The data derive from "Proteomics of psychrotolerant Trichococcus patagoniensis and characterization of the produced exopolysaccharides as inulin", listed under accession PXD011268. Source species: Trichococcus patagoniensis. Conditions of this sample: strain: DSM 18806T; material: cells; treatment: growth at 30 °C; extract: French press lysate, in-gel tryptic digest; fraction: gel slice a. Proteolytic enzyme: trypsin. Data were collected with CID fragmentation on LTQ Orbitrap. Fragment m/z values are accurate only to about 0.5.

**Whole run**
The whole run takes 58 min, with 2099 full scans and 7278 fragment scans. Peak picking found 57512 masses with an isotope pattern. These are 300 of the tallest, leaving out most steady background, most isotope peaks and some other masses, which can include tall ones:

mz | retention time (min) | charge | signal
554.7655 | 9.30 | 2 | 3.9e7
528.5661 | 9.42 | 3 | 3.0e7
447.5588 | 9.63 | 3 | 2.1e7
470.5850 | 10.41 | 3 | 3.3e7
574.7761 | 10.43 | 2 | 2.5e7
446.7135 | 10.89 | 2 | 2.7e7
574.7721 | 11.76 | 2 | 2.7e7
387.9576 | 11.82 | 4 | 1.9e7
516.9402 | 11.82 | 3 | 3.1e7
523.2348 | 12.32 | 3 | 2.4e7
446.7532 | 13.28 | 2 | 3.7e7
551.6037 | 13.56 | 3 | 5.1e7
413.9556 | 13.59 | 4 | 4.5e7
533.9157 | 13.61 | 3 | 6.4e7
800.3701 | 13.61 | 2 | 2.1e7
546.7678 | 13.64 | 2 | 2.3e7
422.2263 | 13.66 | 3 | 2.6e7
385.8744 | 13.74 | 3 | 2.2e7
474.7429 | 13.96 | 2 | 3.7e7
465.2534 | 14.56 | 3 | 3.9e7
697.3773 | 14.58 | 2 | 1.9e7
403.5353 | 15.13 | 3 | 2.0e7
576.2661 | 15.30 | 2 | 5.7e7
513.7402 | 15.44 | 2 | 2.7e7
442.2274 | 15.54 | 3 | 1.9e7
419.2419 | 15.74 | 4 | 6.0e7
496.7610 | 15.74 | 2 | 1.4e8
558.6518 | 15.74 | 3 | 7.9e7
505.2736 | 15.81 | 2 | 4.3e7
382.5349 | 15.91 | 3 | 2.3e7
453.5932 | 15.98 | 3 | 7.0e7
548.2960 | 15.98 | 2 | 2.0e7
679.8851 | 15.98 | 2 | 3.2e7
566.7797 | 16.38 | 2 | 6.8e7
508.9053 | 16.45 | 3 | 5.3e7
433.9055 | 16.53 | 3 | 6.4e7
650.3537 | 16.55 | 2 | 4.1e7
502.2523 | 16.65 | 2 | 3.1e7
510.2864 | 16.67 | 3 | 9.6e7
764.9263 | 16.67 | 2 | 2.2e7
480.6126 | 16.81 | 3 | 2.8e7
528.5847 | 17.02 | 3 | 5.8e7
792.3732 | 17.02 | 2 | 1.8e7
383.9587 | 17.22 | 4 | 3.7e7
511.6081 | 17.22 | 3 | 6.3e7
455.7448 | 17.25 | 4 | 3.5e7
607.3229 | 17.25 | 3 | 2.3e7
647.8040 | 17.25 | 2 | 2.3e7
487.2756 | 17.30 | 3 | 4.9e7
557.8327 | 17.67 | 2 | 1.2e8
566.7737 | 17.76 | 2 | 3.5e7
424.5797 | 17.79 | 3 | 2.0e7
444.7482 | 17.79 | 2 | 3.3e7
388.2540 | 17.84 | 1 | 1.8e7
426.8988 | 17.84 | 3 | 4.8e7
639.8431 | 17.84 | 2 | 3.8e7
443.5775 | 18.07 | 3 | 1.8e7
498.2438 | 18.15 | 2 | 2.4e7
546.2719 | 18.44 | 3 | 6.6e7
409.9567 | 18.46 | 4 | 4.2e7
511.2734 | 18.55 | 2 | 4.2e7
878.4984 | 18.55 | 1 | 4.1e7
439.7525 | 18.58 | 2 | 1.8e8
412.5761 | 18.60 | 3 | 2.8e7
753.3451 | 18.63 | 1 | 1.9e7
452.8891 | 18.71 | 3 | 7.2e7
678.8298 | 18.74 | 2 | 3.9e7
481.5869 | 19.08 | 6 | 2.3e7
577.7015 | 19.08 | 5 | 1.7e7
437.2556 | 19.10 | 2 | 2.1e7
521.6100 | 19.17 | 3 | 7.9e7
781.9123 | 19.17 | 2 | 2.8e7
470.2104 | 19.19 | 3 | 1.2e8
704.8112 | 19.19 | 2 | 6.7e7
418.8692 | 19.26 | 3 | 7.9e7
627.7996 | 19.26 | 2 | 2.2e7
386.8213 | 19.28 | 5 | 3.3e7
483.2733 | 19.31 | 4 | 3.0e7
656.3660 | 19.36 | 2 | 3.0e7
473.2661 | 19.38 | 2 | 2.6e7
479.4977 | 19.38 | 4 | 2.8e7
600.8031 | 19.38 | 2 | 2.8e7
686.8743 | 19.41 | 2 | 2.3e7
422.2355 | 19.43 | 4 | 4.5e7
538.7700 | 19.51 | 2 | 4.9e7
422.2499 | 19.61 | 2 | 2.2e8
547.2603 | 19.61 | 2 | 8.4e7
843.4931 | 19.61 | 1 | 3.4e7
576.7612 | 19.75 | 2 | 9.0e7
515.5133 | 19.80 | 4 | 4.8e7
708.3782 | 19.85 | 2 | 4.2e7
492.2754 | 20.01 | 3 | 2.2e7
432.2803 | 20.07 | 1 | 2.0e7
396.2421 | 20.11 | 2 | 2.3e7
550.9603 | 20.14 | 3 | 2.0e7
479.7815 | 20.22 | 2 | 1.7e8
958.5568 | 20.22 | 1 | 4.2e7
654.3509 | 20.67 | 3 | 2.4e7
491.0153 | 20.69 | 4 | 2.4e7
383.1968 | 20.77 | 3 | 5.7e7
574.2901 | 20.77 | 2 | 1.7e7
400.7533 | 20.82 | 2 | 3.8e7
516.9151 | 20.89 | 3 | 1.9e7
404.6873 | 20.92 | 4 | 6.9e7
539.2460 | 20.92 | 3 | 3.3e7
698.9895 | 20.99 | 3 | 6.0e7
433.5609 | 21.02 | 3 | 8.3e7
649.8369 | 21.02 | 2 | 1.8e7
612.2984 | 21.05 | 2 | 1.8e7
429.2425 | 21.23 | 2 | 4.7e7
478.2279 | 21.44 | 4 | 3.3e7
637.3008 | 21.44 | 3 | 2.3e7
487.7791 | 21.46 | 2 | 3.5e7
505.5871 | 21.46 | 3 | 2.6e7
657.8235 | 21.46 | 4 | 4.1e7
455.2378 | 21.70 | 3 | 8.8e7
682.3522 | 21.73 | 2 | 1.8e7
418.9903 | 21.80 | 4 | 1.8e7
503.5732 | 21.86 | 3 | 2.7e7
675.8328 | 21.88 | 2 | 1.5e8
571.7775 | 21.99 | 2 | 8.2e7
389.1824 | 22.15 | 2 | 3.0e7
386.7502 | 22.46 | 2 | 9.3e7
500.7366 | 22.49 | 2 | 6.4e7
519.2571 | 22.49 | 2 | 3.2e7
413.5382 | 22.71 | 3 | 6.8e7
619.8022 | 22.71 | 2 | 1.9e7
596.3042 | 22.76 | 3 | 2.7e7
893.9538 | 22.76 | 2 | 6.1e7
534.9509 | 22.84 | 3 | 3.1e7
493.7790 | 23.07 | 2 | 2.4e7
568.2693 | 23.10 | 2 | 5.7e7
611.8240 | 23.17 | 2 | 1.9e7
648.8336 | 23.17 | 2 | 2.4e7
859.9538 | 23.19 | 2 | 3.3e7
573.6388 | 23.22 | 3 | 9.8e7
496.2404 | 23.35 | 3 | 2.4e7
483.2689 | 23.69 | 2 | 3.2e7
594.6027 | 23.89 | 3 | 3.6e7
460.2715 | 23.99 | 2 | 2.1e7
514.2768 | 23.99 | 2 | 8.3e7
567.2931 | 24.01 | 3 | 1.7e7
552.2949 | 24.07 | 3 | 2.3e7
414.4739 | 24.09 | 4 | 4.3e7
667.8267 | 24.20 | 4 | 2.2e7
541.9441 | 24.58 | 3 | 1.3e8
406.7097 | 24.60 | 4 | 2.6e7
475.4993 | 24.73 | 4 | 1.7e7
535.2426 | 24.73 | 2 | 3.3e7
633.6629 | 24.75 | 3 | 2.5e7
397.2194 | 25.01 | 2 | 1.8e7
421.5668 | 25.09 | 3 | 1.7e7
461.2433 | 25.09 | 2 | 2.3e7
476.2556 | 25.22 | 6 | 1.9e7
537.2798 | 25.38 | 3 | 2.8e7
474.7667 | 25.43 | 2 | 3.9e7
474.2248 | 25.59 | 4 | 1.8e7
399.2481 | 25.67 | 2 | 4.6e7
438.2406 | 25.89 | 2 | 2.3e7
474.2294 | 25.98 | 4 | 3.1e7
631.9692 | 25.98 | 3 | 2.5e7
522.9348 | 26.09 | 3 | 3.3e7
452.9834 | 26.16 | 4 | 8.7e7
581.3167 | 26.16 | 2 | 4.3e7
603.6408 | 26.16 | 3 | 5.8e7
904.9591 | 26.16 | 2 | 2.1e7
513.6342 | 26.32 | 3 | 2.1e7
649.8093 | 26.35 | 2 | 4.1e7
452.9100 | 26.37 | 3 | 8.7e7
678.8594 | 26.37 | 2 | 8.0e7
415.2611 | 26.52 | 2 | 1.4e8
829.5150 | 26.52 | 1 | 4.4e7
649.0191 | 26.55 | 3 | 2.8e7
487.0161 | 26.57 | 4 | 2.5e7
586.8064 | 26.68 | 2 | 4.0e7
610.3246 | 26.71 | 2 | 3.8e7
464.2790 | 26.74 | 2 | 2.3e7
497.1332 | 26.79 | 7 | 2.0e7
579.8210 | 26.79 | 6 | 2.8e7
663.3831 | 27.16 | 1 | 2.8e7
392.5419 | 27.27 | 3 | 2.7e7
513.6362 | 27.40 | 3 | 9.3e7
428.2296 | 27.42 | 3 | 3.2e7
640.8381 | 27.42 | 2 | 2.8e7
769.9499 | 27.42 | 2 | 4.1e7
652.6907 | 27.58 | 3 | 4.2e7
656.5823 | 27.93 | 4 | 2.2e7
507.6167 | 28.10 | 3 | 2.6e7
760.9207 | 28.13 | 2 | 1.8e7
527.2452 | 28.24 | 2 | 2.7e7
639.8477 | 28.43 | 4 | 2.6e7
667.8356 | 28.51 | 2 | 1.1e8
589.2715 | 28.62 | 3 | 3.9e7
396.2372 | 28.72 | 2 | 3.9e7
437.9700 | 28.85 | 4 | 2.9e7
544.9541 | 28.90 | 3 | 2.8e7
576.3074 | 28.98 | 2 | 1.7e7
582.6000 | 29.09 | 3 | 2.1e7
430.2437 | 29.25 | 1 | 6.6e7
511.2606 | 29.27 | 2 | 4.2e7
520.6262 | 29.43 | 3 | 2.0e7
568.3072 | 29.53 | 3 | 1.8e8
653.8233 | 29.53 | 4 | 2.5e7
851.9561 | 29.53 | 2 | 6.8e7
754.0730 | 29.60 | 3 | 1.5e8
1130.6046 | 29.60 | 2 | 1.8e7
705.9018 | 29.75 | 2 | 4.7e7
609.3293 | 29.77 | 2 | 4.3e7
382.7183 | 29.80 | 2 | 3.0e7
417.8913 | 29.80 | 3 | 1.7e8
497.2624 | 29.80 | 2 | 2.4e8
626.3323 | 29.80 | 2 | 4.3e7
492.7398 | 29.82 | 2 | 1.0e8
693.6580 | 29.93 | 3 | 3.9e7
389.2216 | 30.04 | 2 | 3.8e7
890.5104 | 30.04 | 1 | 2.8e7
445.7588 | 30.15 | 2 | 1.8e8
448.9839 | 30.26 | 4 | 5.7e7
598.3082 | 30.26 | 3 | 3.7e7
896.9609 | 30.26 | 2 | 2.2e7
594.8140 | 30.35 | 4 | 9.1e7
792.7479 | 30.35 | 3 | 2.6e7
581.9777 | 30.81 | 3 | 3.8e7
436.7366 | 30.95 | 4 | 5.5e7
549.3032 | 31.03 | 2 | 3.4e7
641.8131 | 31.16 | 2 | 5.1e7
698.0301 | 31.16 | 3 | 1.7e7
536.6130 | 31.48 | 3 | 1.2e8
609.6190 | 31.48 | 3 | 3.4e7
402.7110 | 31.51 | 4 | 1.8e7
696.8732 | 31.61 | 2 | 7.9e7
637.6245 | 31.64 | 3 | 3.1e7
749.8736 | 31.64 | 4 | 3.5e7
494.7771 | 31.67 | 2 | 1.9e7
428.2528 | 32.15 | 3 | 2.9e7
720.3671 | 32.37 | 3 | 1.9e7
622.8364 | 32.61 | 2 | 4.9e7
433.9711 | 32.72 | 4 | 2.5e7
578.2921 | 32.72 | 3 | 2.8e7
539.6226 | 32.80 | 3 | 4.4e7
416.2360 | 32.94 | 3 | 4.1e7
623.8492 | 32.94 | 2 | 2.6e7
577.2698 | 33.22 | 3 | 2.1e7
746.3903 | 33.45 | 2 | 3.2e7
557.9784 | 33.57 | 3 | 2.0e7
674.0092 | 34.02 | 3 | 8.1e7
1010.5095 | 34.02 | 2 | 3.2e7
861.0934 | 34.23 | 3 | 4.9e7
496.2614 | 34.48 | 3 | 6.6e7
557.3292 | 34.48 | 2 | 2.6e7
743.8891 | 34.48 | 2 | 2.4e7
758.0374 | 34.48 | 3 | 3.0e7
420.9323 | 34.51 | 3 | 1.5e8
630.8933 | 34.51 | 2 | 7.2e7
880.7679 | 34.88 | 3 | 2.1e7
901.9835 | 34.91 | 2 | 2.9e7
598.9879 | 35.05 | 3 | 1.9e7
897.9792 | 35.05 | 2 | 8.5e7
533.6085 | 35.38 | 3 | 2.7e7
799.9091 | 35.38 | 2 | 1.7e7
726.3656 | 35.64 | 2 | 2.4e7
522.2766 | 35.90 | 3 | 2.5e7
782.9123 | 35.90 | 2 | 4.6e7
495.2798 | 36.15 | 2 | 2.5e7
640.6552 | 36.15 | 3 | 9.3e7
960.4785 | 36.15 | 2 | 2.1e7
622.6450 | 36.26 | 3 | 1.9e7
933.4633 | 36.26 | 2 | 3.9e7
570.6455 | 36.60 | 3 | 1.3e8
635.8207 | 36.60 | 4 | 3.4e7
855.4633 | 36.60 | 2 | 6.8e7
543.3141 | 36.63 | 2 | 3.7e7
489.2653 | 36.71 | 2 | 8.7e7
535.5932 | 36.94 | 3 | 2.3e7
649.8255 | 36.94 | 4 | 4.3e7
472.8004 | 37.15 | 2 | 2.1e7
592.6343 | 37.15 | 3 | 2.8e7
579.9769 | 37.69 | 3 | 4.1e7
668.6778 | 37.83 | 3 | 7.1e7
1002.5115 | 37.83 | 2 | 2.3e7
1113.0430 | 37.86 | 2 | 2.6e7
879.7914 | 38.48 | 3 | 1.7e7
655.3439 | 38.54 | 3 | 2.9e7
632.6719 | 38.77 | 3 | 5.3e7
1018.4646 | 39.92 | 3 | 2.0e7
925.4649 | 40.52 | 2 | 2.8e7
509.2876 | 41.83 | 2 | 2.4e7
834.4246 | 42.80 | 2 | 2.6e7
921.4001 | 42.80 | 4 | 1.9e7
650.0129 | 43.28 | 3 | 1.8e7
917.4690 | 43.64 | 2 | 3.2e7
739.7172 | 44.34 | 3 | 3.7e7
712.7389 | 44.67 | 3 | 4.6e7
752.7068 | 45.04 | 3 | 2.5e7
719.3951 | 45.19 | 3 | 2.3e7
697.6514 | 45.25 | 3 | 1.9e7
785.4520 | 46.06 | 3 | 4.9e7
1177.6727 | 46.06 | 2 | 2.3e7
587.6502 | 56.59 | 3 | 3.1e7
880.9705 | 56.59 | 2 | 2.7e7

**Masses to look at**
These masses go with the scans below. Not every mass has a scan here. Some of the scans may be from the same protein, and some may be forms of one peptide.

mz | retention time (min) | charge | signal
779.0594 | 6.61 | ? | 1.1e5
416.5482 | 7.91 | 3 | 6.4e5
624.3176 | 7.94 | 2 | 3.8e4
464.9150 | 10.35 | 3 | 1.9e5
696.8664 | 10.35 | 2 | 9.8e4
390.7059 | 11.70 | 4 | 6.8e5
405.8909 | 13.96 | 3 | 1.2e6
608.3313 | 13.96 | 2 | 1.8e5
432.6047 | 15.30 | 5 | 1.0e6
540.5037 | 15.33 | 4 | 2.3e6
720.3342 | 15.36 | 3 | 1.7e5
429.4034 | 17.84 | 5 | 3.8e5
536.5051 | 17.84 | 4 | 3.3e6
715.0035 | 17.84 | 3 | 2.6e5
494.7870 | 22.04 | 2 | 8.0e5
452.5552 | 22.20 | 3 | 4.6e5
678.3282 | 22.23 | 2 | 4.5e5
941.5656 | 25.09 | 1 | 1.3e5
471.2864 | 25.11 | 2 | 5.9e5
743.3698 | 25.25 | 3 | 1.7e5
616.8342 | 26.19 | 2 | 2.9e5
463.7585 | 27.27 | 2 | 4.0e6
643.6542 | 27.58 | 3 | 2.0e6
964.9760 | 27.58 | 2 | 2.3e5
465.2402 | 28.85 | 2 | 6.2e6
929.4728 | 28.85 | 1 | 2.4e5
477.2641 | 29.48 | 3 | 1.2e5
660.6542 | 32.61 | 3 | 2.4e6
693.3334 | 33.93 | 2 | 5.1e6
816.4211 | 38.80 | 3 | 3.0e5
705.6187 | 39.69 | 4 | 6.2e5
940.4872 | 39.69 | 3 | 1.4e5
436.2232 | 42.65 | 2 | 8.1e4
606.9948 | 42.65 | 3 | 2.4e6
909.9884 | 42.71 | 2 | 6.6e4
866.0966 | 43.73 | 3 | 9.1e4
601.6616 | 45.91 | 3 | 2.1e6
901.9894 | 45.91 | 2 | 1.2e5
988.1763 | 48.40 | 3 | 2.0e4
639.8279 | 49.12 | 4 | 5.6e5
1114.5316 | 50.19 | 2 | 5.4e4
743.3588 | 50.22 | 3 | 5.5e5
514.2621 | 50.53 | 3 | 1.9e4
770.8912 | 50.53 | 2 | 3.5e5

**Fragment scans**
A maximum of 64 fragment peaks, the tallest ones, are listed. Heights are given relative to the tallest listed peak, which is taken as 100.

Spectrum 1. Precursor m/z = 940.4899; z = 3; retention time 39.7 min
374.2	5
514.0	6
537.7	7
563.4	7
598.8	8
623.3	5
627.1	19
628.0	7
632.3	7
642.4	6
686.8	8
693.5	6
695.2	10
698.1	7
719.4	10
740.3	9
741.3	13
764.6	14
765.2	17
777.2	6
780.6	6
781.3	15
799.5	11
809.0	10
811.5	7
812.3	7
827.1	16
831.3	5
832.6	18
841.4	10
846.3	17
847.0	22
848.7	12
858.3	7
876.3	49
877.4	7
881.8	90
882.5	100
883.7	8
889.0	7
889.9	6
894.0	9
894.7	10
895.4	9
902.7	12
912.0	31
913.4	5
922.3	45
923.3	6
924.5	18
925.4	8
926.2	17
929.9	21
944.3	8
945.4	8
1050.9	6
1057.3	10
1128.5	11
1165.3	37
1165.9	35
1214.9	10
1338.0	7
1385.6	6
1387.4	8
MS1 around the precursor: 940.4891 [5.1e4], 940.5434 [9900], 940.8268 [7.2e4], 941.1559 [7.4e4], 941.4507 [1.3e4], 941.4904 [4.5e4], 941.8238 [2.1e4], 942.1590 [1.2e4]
Peaks accounted for:
  632.3 y5
  719.4 y6
  944.3 y8
  1128.5 y10
  945.4 y16^2
  1165.3 y20^2
  777.2 y20^3
  1214.9 y21^2
  831.3 b7
  627.1 b11^2
  765.2 b13^2
  846.3 b14^2
  881.8 b15^2
  1050.9 b18^2
  374.2 b3-H2O
Putative peptide: DYIVPSRVHQGEFYALPQSPQLFK - 99%
Protein: Aspartate--tRNA ligase (aspS, A0A2T5IKC0)

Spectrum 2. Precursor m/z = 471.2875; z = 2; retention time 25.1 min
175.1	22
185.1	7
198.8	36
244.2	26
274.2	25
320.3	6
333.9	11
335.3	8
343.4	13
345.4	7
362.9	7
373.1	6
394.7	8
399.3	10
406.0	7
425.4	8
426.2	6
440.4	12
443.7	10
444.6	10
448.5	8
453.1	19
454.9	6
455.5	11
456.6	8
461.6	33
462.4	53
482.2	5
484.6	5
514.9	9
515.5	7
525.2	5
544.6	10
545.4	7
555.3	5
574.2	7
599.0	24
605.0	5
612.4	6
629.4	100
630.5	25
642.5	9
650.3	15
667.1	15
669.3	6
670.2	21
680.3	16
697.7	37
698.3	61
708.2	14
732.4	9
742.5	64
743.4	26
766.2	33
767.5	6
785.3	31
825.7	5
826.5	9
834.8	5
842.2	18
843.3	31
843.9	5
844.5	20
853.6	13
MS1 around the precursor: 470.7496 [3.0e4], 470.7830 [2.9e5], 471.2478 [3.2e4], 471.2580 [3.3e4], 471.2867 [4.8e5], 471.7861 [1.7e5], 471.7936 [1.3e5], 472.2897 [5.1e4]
Peaks accounted for:
  670.2 y6
  785.3 y7
  842.2 y8
  373.1 b4
  599.0 b6
  698.3 b7
  680.3 b7-H2O
  462.4 precursor-H2O^2
Putative peptide: VGDTLLVPK - 95%
Protein: Cd2+/Zn2+-exporting ATPase (C8U37_105125, A0A2T5IN32)

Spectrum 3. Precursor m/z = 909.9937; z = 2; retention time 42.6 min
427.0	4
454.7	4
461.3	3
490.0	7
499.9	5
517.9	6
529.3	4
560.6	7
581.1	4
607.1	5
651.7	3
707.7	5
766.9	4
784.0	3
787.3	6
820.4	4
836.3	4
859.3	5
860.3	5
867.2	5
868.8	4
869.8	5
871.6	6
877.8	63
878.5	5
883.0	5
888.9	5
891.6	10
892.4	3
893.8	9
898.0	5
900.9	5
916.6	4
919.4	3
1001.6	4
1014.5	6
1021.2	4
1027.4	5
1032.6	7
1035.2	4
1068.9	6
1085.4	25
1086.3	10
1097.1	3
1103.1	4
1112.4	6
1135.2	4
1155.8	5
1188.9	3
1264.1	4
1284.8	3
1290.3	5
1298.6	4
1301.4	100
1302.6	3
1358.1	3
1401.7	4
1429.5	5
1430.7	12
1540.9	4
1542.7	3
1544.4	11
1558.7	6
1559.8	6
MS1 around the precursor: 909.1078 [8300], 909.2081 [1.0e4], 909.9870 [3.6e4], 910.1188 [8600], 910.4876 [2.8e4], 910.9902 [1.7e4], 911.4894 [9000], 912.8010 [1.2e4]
Peaks accounted for:
  461.3 y4
  919.4 y8
  1032.6 y9
  1301.4 y12
  1430.7 y13
  1558.7 y15
  787.3 b8
  1112.4 b11
  1429.5 b14
  1544.4 b15
  1014.5 y9-H2O
  1401.7 a14
  1302.6 y12 isotope
  1559.8 y15 isotope
Putative peptide: LM(ox)GAEPGDLLVFVADKK - 99%
Protein: Aspartate--tRNA ligase (aspS, A0A2T5IKC0)

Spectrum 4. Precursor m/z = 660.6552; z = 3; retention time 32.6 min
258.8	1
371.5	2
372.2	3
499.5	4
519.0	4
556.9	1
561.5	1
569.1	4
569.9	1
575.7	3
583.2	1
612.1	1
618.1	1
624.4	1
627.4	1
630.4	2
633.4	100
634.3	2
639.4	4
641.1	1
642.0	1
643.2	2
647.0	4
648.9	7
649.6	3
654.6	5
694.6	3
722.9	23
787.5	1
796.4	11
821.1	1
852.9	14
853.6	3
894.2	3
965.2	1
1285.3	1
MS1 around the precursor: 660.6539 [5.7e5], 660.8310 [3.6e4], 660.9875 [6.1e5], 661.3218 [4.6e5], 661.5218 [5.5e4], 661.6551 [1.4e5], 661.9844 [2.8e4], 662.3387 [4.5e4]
Peaks accounted for:
  499.5 y7^2
  694.6 y11^2
  722.9 y12^2
  796.4 y13^2
  852.9 y14^2
  569.1 y14^3
  372.2 b3-NH3
  654.6 precursor-H2O^3
Putative peptide: QM(ox)LM(ox)GAGFDRYYQIVR - 99%
Protein: Aspartate--tRNA ligase (aspS, A0A2T5IKC0)

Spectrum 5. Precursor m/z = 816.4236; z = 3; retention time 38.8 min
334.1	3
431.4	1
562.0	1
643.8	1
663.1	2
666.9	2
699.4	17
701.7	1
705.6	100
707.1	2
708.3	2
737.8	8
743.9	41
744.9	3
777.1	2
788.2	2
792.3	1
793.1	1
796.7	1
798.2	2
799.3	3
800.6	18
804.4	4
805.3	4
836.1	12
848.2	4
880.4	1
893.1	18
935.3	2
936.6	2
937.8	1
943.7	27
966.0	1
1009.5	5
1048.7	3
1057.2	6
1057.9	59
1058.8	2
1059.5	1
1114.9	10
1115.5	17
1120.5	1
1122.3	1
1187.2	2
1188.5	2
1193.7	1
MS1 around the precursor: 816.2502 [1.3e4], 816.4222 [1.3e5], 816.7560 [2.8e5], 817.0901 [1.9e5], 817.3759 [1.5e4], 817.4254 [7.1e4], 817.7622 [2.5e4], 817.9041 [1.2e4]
Peaks accounted for:
  800.6 y15^2
  836.1 y16^2
  893.1 y17^2
  943.7 y18^2
  1009.5 y19^2
  1057.9 y20^2
  705.6 y20^3
  1115.5 y21^2
  743.9 y21^3
  334.1 b3
  848.2 b8
  1048.7 y20-H2O^2
Putative peptide: AFDPMTNAPSEVSAAQLKELSLK - 99%
Protein: Aspartate--tRNA ligase (aspS, A0A2T5IKC0)

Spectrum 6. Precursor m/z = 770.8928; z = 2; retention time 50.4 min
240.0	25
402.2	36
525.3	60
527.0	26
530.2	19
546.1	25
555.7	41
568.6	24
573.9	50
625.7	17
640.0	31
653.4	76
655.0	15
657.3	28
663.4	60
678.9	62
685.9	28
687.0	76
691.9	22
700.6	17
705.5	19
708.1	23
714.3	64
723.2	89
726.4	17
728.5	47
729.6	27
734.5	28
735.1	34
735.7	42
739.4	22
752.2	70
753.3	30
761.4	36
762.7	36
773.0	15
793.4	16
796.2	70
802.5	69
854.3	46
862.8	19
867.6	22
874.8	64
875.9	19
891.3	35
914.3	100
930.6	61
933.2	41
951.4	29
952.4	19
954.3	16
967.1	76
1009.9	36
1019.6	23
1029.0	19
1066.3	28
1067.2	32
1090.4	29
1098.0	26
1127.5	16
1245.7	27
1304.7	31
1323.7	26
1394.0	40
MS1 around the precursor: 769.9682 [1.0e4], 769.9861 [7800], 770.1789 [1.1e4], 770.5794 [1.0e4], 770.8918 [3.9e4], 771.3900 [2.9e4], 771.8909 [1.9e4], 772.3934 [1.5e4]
Peaks accounted for:
  854.3 y7
  967.1 y8
  573.9 b5
  687.0 b6
  933.2 b8
  546.1 a5
  761.4 precursor-H2O^2
Putative peptide: FALELIDMNEFAK - 98%
Protein: Aspartate--tRNA ligase (aspS, A0A2T5IKC0)

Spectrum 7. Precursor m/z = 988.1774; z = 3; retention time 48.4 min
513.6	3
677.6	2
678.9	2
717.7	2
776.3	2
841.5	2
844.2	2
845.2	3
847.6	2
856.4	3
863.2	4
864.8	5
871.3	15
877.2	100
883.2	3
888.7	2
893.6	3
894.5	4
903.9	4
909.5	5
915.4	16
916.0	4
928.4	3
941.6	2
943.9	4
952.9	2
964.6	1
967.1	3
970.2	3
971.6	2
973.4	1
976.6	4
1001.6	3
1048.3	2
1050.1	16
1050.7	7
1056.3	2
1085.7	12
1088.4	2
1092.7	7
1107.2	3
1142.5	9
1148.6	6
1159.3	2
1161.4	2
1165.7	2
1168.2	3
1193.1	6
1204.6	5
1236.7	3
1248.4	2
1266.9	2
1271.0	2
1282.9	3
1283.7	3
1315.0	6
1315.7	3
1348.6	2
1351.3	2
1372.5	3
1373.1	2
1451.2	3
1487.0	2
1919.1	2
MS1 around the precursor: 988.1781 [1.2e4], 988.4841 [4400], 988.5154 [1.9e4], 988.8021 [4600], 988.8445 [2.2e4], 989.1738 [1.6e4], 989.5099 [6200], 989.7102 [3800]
Peaks accounted for:
  844.2 y16^2
  893.6 y17^2
  1001.6 y19^2
  1085.7 y21^2
  1142.5 y22^2
  1193.1 y23^2
  915.4 y26^3
  717.7 b14^2
  871.3 y25-H2O^3 or b25-H2O^3
  877.2 y25^3 or b25^3
  1050.1 y20^2 or b20-H2O^2
Putative peptide: AFDPM(ox)TNAPSEVSAAQLKELSLKIASLD - 90%
Protein: Aspartate--tRNA ligase (aspS, A0A2T5IKC0)

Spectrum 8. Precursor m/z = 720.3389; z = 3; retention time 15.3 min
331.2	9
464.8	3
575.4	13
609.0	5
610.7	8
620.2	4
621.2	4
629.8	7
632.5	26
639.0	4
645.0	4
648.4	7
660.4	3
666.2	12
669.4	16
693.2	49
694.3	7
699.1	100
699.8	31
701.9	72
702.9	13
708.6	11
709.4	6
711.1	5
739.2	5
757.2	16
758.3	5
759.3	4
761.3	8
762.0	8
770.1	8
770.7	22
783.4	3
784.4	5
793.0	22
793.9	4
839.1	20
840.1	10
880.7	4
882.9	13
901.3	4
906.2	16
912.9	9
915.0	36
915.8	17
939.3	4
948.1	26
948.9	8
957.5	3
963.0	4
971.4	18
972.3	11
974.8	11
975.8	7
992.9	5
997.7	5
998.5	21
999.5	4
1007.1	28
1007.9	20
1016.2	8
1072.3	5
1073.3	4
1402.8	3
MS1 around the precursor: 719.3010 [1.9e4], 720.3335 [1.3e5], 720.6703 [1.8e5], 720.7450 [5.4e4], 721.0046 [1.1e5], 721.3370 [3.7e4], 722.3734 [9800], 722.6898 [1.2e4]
Peaks accounted for:
  331.2 y3
  575.4 y5
  901.3 y8
  1402.8 y12
  701.9 y12^2
  770.7 y13^2
  839.1 y14^2
  948.1 y16^2
  632.5 y16^3
  620.2 b5
  757.2 b6
  629.8 b10^2
  793.0 b13^2
  915.0 b15^2
  971.4 b16^2
  1007.1 b17^2
  669.4 b11-H2O^2
  693.2 y12-H2O^2 or y12-NH3^2
  758.3 b6 isotope
Putative peptide: YTAM(ox)HHPFTRPNDEDLAK - 99%
Protein: Aspartate--tRNA ligase (aspS, A0A2T5IKC0)

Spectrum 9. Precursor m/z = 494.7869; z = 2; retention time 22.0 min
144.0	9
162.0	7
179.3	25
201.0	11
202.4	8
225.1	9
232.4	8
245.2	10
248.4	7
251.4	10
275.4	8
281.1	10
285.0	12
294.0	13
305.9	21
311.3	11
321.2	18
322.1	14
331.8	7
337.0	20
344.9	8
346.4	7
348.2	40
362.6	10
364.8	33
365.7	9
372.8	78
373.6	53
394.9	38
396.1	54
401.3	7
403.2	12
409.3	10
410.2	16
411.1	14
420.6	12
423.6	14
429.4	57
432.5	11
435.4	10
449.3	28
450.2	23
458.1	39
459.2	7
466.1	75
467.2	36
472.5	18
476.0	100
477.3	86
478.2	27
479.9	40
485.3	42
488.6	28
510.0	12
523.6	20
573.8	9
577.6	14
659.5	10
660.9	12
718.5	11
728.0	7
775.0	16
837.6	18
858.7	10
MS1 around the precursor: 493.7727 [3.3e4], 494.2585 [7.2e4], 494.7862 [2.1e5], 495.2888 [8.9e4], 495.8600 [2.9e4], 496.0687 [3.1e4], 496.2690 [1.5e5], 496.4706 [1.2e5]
Peaks accounted for: -
Putative peptide: none found

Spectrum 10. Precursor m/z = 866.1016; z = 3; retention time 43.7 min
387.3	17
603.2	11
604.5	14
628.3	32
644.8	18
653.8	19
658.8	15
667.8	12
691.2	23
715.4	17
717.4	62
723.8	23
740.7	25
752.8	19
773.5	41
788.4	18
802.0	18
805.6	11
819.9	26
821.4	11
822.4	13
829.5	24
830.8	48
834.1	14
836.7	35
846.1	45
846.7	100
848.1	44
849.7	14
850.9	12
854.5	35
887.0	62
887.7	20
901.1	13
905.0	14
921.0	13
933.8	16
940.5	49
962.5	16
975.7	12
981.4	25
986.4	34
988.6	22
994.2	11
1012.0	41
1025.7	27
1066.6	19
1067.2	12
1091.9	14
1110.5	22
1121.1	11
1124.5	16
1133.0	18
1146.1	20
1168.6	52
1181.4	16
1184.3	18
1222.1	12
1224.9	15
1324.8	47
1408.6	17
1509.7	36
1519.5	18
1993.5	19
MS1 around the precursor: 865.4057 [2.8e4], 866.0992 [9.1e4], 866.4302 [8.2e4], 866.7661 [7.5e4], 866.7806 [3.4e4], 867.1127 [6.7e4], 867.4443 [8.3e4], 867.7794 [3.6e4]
Peaks accounted for:
  603.2 y5
  717.4 y6
  788.4 y7
  887.7 y8
  986.4 y9
  1067.2 b9
  1324.8 b12
  691.2 b13^2
  1509.7 b14
  905.0 b17^2
  940.5 b18^2
  1168.6 b22^2
  653.8 b12-H2O^2
  846.7 b16-H2O^2
  988.6 b19-H2O^2
Putative peptide: TEYC(cam)GLLTEASVGQTVVANGWVNK - 90%
Protein: Aspartate--tRNA ligase (aspS, A0A2T5IKC0)

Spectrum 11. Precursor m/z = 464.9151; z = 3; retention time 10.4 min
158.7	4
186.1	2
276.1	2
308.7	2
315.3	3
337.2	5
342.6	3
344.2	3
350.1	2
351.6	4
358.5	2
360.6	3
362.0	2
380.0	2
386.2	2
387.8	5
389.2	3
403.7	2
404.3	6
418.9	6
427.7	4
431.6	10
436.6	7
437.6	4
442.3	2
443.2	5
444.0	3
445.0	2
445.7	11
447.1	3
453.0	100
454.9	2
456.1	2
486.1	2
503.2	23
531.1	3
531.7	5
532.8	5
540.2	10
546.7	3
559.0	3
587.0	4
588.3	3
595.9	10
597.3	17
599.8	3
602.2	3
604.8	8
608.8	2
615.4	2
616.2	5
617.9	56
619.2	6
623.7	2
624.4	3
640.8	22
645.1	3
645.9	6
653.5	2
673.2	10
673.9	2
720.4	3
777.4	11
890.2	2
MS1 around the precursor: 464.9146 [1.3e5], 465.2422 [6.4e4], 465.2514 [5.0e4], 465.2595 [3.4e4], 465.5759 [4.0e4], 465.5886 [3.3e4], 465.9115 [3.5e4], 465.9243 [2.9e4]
Peaks accounted for:
  276.1 y2
  404.3 y3
  503.2 y4
  616.2 y5
  673.2 y6
  431.6 y8^2
  617.9 y12^2
  653.5 y13^2
  344.2 b4
  619.2 b7
  720.4 b8
  360.6 b8^2
  777.4 b9
  389.2 b9^2
  445.7 b10^2
  386.2 y3-H2O
Putative peptide: SAGKTSSTGLVQEK - 99%
Protein: Cd2+/Zn2+-exporting ATPase (C8U37_105125, A0A2T5IN32)

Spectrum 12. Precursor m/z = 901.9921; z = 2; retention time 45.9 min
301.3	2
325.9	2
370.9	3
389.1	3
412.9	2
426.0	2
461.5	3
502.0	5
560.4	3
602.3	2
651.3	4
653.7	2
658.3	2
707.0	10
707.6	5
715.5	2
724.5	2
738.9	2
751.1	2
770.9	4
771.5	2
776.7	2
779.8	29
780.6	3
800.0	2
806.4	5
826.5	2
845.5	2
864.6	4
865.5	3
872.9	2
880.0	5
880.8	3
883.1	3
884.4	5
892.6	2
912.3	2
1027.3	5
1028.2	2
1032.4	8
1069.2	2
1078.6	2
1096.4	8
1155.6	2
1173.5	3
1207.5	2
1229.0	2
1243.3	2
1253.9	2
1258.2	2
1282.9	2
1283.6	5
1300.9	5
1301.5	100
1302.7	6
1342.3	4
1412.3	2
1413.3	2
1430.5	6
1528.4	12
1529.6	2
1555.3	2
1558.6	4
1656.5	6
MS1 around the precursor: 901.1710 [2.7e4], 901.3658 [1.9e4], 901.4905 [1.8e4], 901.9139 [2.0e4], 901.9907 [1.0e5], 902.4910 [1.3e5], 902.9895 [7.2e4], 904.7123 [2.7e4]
Compared with scan 3, the neutral mass is about 16.00 Da lighter. Shared peaks include that scan's y9, y12, y13 and y15. Moved by the same mass: that scan's b11 to 1096.4, b15 to 1528.4.
Peaks accounted for:
  806.4 y7
  1032.4 y9
  1301.5 y12
  651.3 y12^2
  1430.5 y13
  751.1 y14^2
  1558.6 y15
  779.8 y15^2
  845.5 y16^2
  502.0 b5
  884.4 b9
  1096.4 b11
  1243.3 b12
  1342.3 b13
  1528.4 b15
  1656.5 b16
  1283.6 y12-H2O
  707.0 y6 or y13-H2O^2
  1302.7 y12 isotope
Putative peptide: LMGAEPGDLLVFVADKK - 99%
Protein: Aspartate--tRNA ligase (aspS, A0A2T5IKC0)

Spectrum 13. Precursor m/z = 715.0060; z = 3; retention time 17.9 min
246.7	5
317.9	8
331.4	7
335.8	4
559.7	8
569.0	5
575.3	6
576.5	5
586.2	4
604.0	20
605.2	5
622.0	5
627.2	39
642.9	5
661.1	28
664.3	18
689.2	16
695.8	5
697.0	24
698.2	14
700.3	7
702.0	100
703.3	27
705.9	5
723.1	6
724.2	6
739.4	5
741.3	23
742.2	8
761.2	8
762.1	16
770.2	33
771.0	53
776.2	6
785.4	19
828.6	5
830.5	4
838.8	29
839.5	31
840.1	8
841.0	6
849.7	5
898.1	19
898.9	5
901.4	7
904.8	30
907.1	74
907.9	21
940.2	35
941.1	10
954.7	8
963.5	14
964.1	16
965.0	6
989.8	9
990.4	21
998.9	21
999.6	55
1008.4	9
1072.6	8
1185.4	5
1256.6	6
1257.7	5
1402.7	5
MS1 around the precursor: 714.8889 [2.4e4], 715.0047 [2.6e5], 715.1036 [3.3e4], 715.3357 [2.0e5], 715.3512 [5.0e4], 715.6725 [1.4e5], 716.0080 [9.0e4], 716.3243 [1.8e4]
Relative to scan 8, this peptide measures about 16.00 Da lighter. The peaks in common include that scan's y3, y5, y8, y12, y12^2, y13^2 and y14^2. Moved by the same mass, divided by the ion's charge: scan 8's b6 to 741.3, b10^2 to 622.0, b15^2 to 907.1, b16^2 to 963.5, b17^2 to 998.9.
Peaks accounted for:
  331.4 y3
  575.3 y5
  901.4 y8
  1402.7 y12
  702.0 y12^2
  770.2 y13^2
  838.8 y14^2
  904.8 y15^2
  940.2 y16^2
  627.2 y16^3
  741.3 b6
  622.0 b10^2
  907.1 b15^2
  963.5 b16^2
  998.9 b17^2
  586.2 b5-H2O
  898.1 b15-H2O^2
  954.7 b16-H2O^2
  742.2 b6 isotope
Putative peptide: YTAMHHPFTRPNDEDLAK - 99%
Protein: Aspartate--tRNA ligase (aspS, A0A2T5IKC0)

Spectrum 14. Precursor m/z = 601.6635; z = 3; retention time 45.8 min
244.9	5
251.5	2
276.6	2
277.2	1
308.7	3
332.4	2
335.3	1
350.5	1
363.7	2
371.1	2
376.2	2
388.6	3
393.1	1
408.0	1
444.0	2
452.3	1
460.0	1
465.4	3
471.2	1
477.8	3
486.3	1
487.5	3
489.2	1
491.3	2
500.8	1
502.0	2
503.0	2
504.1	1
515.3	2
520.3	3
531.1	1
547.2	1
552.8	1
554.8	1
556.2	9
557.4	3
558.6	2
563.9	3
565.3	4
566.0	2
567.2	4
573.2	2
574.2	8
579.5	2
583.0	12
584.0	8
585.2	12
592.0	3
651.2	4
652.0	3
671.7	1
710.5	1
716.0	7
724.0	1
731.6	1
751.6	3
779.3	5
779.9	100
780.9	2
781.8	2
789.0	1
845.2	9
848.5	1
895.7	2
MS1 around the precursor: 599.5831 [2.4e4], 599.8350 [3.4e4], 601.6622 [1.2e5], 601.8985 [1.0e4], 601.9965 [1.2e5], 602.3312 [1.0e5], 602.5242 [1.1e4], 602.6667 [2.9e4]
Peaks accounted for:
  716.0 y13^2
  751.6 y14^2
  779.9 y15^2
  845.2 y16^2
Putative peptide: LMGAEPGDLLVFVADKK - 90%
Protein: Aspartate--tRNA ligase (aspS, A0A2T5IKC0)

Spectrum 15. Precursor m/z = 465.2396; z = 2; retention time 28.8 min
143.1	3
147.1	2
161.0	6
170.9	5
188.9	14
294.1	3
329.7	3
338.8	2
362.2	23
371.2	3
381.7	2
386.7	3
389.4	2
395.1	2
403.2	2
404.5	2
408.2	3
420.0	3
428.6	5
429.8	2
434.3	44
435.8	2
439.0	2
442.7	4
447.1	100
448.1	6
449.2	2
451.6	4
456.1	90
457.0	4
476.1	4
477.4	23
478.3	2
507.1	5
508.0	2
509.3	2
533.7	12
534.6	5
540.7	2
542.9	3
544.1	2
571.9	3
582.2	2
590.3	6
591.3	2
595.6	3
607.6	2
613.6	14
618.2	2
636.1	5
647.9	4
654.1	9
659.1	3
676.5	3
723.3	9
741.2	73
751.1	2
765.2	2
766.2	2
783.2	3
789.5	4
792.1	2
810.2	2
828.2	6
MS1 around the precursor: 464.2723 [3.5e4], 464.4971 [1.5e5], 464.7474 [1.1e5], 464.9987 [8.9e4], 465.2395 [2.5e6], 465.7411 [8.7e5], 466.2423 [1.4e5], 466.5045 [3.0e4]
Peaks accounted for:
  294.1 y2
  507.1 y4
  654.1 y5
  741.2 y6
  828.2 y7
  188.9 b2
  636.1 b6
  783.2 b7
  723.3 y6-H2O
  362.2 y6-H2O^2
  810.2 y7-H2O
  170.9 b2-H2O
  618.2 b6-H2O
  765.2 b7-H2O
  456.1 precursor-H2O^2
  508.0 y4 isotope
Putative peptide: TSSFNVFK - 99%
Protein: Aspartate--tRNA ligase (aspS, A0A2T5IKC0)

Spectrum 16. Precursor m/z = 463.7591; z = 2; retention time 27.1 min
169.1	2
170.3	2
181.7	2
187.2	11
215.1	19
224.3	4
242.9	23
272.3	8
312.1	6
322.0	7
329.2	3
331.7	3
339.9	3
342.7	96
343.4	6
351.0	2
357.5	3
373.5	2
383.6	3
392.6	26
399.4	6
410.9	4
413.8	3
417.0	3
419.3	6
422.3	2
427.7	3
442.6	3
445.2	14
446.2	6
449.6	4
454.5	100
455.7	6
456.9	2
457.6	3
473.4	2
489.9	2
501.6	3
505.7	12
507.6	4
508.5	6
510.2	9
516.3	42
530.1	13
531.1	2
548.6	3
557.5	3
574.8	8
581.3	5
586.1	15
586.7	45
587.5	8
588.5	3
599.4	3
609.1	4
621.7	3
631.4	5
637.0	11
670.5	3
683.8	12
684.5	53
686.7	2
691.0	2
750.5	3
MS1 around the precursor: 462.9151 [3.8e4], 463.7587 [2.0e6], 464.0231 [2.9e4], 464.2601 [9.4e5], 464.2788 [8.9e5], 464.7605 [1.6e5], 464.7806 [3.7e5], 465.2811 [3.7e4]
Peaks accounted for:
  272.3 y2
  419.3 y3
  516.3 y4
  684.5 y6
  342.7 y6^2
  508.5 b5
  215.1 a2
  454.5 precursor-H2O^2
Putative peptide: EIPAPFPR - 99%
Protein: Aspartate--tRNA ligase (aspS, A0A2T5IKC0)

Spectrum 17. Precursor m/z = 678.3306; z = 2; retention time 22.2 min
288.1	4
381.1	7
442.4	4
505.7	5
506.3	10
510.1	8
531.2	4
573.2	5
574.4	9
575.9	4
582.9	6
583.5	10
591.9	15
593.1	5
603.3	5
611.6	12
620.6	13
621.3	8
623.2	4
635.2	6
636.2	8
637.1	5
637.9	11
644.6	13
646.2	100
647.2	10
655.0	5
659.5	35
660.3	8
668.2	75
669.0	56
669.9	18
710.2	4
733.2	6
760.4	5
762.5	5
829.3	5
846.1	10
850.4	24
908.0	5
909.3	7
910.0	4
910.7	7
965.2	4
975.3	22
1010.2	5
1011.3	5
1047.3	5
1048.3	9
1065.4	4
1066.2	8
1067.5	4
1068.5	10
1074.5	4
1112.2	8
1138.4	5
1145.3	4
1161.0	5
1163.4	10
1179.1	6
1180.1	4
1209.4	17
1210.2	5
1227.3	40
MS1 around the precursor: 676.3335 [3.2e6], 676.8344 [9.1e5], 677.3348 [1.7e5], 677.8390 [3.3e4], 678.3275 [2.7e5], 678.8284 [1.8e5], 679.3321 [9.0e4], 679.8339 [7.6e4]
Peaks accounted for:
  381.1 y3
  510.1 y4
  623.2 y5
  850.4 y7
  1112.2 y9
  1227.3 y10
  506.3 b4
  733.2 b6
  846.1 b7
  975.3 b8
  1138.4 b9
  1209.4 b10
  829.3 b7-NH3
  1210.2 b10 isotope
Putative peptide: KDM(ox)DNLIEYAK - 99%
Protein: Aspartate--tRNA ligase (aspS, A0A2T5IKC0)

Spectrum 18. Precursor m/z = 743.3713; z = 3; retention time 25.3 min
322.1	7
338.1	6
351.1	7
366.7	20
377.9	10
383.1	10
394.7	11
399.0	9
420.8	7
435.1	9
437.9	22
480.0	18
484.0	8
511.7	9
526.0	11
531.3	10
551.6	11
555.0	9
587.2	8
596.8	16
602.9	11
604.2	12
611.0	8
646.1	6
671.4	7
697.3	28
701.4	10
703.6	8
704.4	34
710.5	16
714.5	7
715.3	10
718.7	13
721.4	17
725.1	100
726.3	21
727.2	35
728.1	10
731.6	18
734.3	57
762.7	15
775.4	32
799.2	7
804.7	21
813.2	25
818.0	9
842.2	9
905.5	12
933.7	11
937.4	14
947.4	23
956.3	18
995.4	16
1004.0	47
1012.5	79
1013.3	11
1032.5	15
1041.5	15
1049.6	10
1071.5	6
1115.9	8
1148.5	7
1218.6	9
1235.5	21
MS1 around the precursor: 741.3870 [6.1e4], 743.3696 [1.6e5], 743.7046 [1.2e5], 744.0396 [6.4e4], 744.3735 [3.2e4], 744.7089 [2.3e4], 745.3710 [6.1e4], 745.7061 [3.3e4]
Peaks accounted for:
  704.4 y7
  775.4 y8
  646.1 y13^2
  937.4 b9
  727.2 b14^2
  762.7 b15^2
  813.2 b16^2
  842.2 b17^2
  956.3 b19^2
  1041.5 b21^2
  596.8 b12-H2O^2
  947.4 b19-H2O^2
  1004.0 b20-H2O^2
  1032.5 b21-H2O^2
Putative peptide: ANGVHTIMITGDNEATGQTIGK - 90%
Protein: Cd2+/Zn2+-exporting ATPase (C8U37_105125, A0A2T5IN32)

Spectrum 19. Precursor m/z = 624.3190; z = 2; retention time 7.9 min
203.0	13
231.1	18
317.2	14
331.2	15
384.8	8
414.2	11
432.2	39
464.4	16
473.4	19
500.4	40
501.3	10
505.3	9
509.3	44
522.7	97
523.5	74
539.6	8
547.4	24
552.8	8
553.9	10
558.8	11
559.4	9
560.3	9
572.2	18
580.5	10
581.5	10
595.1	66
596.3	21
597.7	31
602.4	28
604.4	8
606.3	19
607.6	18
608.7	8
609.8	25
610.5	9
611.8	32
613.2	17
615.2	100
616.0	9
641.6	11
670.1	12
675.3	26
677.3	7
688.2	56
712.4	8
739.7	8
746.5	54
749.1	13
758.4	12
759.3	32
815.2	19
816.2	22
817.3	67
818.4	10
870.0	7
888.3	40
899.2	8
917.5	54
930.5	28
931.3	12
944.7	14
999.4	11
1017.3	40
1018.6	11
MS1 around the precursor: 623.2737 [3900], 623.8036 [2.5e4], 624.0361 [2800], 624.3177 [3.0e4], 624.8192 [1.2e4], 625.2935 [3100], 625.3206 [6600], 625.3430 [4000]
Peaks accounted for:
  331.2 y3
  432.2 y4
  560.3 y5
  759.3 y7
  888.3 y8
  1017.3 y9
  509.3 y9^2
  558.8 y10^2
  231.1 b2
  816.2 b7
  917.5 b8
  999.4 y9-H2O
  670.1 b6-H2O
  899.2 b8-H2O
  203.0 a2
  688.2 y6 or b6
  615.2 precursor-H2O^2
Putative peptide: MVEEAQKTPSK - 99%
Protein: Cd2+/Zn2+-exporting ATPase (C8U37_105125, A0A2T5IN32)

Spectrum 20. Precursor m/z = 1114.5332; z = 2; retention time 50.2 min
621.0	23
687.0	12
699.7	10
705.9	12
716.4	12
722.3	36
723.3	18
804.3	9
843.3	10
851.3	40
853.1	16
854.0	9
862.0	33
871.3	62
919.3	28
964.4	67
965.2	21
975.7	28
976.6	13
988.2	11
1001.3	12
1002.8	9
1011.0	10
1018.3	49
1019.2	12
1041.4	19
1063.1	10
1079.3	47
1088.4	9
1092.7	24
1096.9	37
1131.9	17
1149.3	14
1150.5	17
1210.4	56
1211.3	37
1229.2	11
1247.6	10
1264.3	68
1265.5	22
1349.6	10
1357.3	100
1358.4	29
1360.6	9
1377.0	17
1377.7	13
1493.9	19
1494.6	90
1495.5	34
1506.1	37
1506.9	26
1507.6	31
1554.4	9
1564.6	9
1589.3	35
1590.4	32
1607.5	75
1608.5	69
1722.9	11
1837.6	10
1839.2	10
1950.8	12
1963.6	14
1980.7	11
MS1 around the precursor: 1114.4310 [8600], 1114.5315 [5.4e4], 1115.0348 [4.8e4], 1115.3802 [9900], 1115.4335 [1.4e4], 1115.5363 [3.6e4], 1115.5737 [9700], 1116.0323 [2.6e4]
Peaks accounted for:
  722.3 y6
  851.3 y7
  964.4 y8
  1079.3 y9
  1210.4 y10
  1357.3 y11
  1494.6 y12
  862.0 y14^2
  1837.6 y15
  919.3 y15^2
  1950.8 y16
  975.7 y16^2
  871.3 b7
  1018.3 b8
  1149.3 b9
  1264.3 b10
  1377.7 b11
  1980.7 b16
  1041.4 b17^2
  1001.3 b8-NH3
  1360.6 b11-NH3
  1963.6 b16-NH3
  843.3 a7
  621.0 b5 or y5
  804.3 y13^2 or b13^2
  1607.5 b13 or y13
  723.3 y6 isotope
  1019.2 b8 isotope
  1211.3 y10 isotope
  1265.5 b10 isotope
  1358.4 y11 isotope
  1495.5 y12 isotope
Putative peptide: NYLDDLHFMDIETPYLTK - 99%
Protein: Aspartate--tRNA ligase (aspS, A0A2T5IKC0)

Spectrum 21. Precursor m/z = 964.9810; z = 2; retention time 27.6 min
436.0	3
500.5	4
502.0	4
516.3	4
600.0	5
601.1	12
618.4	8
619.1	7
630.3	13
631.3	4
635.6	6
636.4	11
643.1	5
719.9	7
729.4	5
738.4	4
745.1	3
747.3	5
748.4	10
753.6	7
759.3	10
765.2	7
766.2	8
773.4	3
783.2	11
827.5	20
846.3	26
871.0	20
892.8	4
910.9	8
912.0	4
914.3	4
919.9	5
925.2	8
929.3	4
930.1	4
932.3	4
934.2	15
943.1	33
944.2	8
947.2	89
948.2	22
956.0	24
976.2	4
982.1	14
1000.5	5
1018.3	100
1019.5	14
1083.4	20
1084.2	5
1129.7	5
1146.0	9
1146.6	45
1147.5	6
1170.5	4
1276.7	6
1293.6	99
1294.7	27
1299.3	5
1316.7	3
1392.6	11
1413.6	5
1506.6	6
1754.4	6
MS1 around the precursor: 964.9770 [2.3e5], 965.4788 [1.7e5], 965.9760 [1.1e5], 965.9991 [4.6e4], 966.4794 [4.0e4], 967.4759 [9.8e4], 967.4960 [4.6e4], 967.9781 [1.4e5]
Compared with scan 15, this peptide measures about 999.48 Da heavier. Recurring here: that scan's b6 and b7. Moved by the same mass: that scan's y2 to 1293.6 (y12 here), y4 to 1506.6 (y14 here).
Peaks accounted for:
  516.3 y5
  630.3 y6
  759.3 y7
  846.3 y8
  947.2 y9
  1018.3 y10
  1146.6 y11
  1293.6 y12
  1392.6 y13
  1506.6 y14
  827.5 y15^2
  871.0 y16^2
  914.3 y17^2
  636.4 b6
  783.2 b7
  982.1 b9
  1083.4 b10
  1170.5 b11
  1413.6 b13
  929.3 y9-H2O
  1000.5 y10-H2O
  619.1 b6-NH3
  765.2 b7-H2O
  766.2 b7-NH3
  956.0 precursor-H2O^2
  631.3 y6 isotope
  948.2 y9 isotope
  1019.5 y10 isotope
  1147.5 y11 isotope
  1294.7 y12 isotope
Putative peptide: TSSFNVFKATSENGGQVR - 99%
Protein: Aspartate--tRNA ligase (aspS, A0A2T5IKC0)

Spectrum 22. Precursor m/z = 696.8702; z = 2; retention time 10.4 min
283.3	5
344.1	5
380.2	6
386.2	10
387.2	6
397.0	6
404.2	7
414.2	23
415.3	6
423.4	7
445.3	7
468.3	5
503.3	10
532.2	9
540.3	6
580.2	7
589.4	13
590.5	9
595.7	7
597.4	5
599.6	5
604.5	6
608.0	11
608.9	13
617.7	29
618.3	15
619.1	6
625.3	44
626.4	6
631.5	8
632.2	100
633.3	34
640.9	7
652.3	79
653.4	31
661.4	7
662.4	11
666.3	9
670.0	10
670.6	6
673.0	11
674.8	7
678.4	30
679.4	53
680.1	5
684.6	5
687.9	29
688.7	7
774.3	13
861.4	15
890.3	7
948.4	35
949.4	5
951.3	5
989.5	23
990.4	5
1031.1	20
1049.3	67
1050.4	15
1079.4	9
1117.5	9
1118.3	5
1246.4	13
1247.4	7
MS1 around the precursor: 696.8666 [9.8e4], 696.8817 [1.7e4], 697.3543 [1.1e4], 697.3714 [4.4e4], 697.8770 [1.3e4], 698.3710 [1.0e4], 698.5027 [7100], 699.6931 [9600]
Same neutral mass as scan 11, at another charge and at about the same time. Recurring here: scan 11's b4, y3, y4 and y12^2.
Peaks accounted for:
  404.2 y3
  503.3 y4
  774.3 y7
  861.4 y8
  948.4 y9
  1049.3 y10
  589.4 y11^2
  617.7 y12^2
  344.1 b4
  445.3 b5
  532.2 b6
  890.3 b10
  989.5 b11
  1117.5 b12
  1246.4 b13
  386.2 y3-H2O
  608.9 y12-H2O^2
  687.9 precursor-H2O^2
  949.4 y9 isotope
  990.4 b11 isotope
  1050.4 y10 isotope
  1118.3 b12 isotope
  1247.4 b13 isotope
Putative peptide: SAGKTSSTGLVQEK - 99%
Protein: Cd2+/Zn2+-exporting ATPase (C8U37_105125, A0A2T5IN32)

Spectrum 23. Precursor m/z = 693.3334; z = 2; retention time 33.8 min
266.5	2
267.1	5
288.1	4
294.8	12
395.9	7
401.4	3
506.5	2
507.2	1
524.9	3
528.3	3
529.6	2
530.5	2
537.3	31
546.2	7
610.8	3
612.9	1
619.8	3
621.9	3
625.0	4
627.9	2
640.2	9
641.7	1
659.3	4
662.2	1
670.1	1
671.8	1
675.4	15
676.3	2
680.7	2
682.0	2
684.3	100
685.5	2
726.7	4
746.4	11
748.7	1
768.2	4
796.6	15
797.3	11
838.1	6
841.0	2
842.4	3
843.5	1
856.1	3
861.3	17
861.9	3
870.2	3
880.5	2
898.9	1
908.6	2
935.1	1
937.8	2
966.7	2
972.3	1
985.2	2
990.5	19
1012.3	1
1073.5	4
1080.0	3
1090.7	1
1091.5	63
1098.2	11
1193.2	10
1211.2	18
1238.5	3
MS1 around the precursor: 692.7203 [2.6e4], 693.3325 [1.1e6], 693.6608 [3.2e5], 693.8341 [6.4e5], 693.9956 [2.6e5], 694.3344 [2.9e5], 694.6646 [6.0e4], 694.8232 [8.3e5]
Peaks accounted for:
  288.1 y2
  401.4 y3
  659.3 y5
  746.4 y6
  861.3 y7
  990.5 y8
  1091.5 y9
  546.2 y9^2
  1238.5 y10
  619.8 y10^2
  294.8 b2
  395.9 b3
  640.2 b5
  856.1 b7
  985.2 b8
  1098.2 b9
  1073.5 y9-H2O
  537.3 y9-H2O^2
  838.1 b7-H2O
  267.1 a2
  684.3 precursor-H2O^2
Putative peptide: FFTEDSEELIR - 99%
Protein: Aspartate--tRNA ligase (aspS, A0A2T5IKC0)

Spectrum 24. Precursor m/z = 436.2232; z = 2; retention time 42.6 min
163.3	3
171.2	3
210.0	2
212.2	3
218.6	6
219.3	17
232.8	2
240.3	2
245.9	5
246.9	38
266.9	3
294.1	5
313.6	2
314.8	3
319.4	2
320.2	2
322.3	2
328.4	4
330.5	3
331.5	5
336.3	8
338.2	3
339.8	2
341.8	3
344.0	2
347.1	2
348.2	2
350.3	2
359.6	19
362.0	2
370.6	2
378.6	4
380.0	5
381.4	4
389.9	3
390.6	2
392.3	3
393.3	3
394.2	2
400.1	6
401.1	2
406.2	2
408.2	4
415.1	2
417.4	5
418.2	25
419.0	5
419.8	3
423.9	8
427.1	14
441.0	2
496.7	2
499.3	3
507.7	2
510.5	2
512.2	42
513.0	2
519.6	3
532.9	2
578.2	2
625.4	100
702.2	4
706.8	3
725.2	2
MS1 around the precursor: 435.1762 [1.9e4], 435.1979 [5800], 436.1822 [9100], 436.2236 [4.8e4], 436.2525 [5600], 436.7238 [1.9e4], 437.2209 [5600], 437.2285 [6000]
Peaks accounted for:
  294.1 y2
  512.2 y4
  625.4 y5
  246.9 b2
  578.2 b5
  219.3 a2
  427.1 precursor-H2O^2
  513.0 y4 isotope
Putative peptide: DMIAFFK - 98%
Protein: Cd2+/Zn2+-exporting ATPase (C8U37_105125, A0A2T5IN32)

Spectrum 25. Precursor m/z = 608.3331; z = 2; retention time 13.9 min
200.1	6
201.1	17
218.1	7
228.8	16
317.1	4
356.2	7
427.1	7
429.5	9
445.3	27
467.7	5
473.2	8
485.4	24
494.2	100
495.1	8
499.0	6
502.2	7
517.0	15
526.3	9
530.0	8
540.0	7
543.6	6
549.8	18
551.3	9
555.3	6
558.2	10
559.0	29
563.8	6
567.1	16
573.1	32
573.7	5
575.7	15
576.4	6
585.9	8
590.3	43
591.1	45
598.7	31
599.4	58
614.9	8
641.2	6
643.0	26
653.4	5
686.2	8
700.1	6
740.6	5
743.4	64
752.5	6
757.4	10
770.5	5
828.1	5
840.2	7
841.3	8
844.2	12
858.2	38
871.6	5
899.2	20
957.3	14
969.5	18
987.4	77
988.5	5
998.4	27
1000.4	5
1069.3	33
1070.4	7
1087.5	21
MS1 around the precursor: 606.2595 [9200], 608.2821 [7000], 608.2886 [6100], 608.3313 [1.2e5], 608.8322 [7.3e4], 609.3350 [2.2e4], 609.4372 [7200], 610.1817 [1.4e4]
Peaks accounted for:
  218.1 y2
  317.1 y3
  445.3 y5
  573.1 y6
  686.2 y7
  743.4 y8
  858.2 y9
  429.5 y9^2
  987.4 y10
  494.2 y10^2
  559.0 y11^2
  228.8 b2
  530.0 b5
  643.0 b6
  828.1 b8
  899.2 b9
  998.4 b10
  1069.3 b11
  427.1 y5-H2O
  840.2 y9-H2O
  841.3 y9-NH3
  599.4 precursor-H2O^2
  988.5 y10 isotope
  1070.4 b11 isotope
Putative peptide: VEEDGLKGAVAK - 99%
Protein: Aspartate--tRNA ligase (aspS, A0A2T5IKC0)

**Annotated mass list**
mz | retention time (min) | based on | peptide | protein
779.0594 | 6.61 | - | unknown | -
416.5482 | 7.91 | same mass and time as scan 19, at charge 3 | MVEEAQKTPSK | Cd2+/Zn2+-exporting ATPase (A0A2T5IN32)
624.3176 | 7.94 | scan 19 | MVEEAQKTPSK | Cd2+/Zn2+-exporting ATPase (A0A2T5IN32)
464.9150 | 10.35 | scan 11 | SAGKTSSTGLVQEK | Cd2+/Zn2+-exporting ATPase (A0A2T5IN32)
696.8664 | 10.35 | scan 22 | SAGKTSSTGLVQEK | Cd2+/Zn2+-exporting ATPase (A0A2T5IN32)
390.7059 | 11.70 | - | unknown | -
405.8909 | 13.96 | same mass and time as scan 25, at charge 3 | VEEDGLKGAVAK | aspS
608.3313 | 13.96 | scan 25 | VEEDGLKGAVAK | aspS
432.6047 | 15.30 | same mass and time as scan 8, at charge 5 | YTAM(ox)HHPFTRPNDEDLAK | aspS
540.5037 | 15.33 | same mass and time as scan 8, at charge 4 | YTAM(ox)HHPFTRPNDEDLAK | aspS
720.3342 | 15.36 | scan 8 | YTAM(ox)HHPFTRPNDEDLAK | aspS
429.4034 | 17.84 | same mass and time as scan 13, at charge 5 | YTAMHHPFTRPNDEDLAK | aspS
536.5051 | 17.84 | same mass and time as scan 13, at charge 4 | YTAMHHPFTRPNDEDLAK | aspS
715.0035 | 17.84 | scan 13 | YTAMHHPFTRPNDEDLAK | aspS
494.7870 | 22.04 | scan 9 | unknown | -
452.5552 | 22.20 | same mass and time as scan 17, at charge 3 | KDM(ox)DNLIEYAK | aspS
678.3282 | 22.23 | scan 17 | KDM(ox)DNLIEYAK | aspS
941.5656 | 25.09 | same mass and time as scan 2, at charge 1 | VGDTLLVPK | Cd2+/Zn2+-exporting ATPase (A0A2T5IN32)
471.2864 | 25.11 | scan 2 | VGDTLLVPK | Cd2+/Zn2+-exporting ATPase (A0A2T5IN32)
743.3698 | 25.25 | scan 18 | ANGVHTIMITGDNEATGQTIGK | Cd2+/Zn2+-exporting ATPase (A0A2T5IN32)
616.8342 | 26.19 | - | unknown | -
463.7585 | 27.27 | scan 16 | EIPAPFPR | aspS
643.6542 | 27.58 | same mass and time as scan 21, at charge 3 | TSSFNVFKATSENGGQVR | aspS
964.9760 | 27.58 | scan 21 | TSSFNVFKATSENGGQVR | aspS
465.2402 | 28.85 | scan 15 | TSSFNVFK | aspS
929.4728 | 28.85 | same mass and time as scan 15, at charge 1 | TSSFNVFK | aspS
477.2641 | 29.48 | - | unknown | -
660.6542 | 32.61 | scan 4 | QM(ox)LM(ox)GAGFDRYYQIVR | aspS
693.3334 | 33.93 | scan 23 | FFTEDSEELIR | aspS
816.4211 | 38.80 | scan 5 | AFDPMTNAPSEVSAAQLKELSLK | aspS
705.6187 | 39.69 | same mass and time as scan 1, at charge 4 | DYIVPSRVHQGEFYALPQSPQLFK | aspS
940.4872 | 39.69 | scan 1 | DYIVPSRVHQGEFYALPQSPQLFK | aspS
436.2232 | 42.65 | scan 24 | DMIAFFK | Cd2+/Zn2+-exporting ATPase (A0A2T5IN32)
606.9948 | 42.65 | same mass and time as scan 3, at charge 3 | LM(ox)GAEPGDLLVFVADKK | aspS
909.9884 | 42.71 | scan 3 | LM(ox)GAEPGDLLVFVADKK | aspS
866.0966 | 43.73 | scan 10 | TEYC(cam)GLLTEASVGQTVVANGWVNK | aspS
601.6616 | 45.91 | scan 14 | LMGAEPGDLLVFVADKK | aspS
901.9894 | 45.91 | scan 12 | LMGAEPGDLLVFVADKK | aspS
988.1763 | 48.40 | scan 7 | AFDPM(ox)TNAPSEVSAAQLKELSLKIASLD | aspS
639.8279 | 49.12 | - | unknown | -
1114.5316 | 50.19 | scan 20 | NYLDDLHFMDIETPYLTK | aspS
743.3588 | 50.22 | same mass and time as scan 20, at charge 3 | NYLDDLHFMDIETPYLTK | aspS
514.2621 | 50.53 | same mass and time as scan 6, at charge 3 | FALELIDMNEFAK | aspS
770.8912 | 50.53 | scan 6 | FALELIDMNEFAK | aspS

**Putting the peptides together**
- Scans 1, 3, 4, 5, 6, 7, 8, 10, 12, 13, 14, 15, 16, 17, 20, 21, 23 and 25: 15 peptides of Aspartate--tRNA ligase (aspS, A0A2T5IKC0). These scans cover residues 5-28, 155-172, 180-219, 268-275, 294-324, 338-348, 360-399, 445-462 and 561-588 of its 588 residues.
- Scans 2, 11, 18, 19, 22 and 24: 5 peptides of Cd2+/Zn2+-exporting ATPase (C8U37_105125, A0A2T5IN32). These scans cover residues 141-149, 216-226, 456-484 and 634-647 of its 647 residues.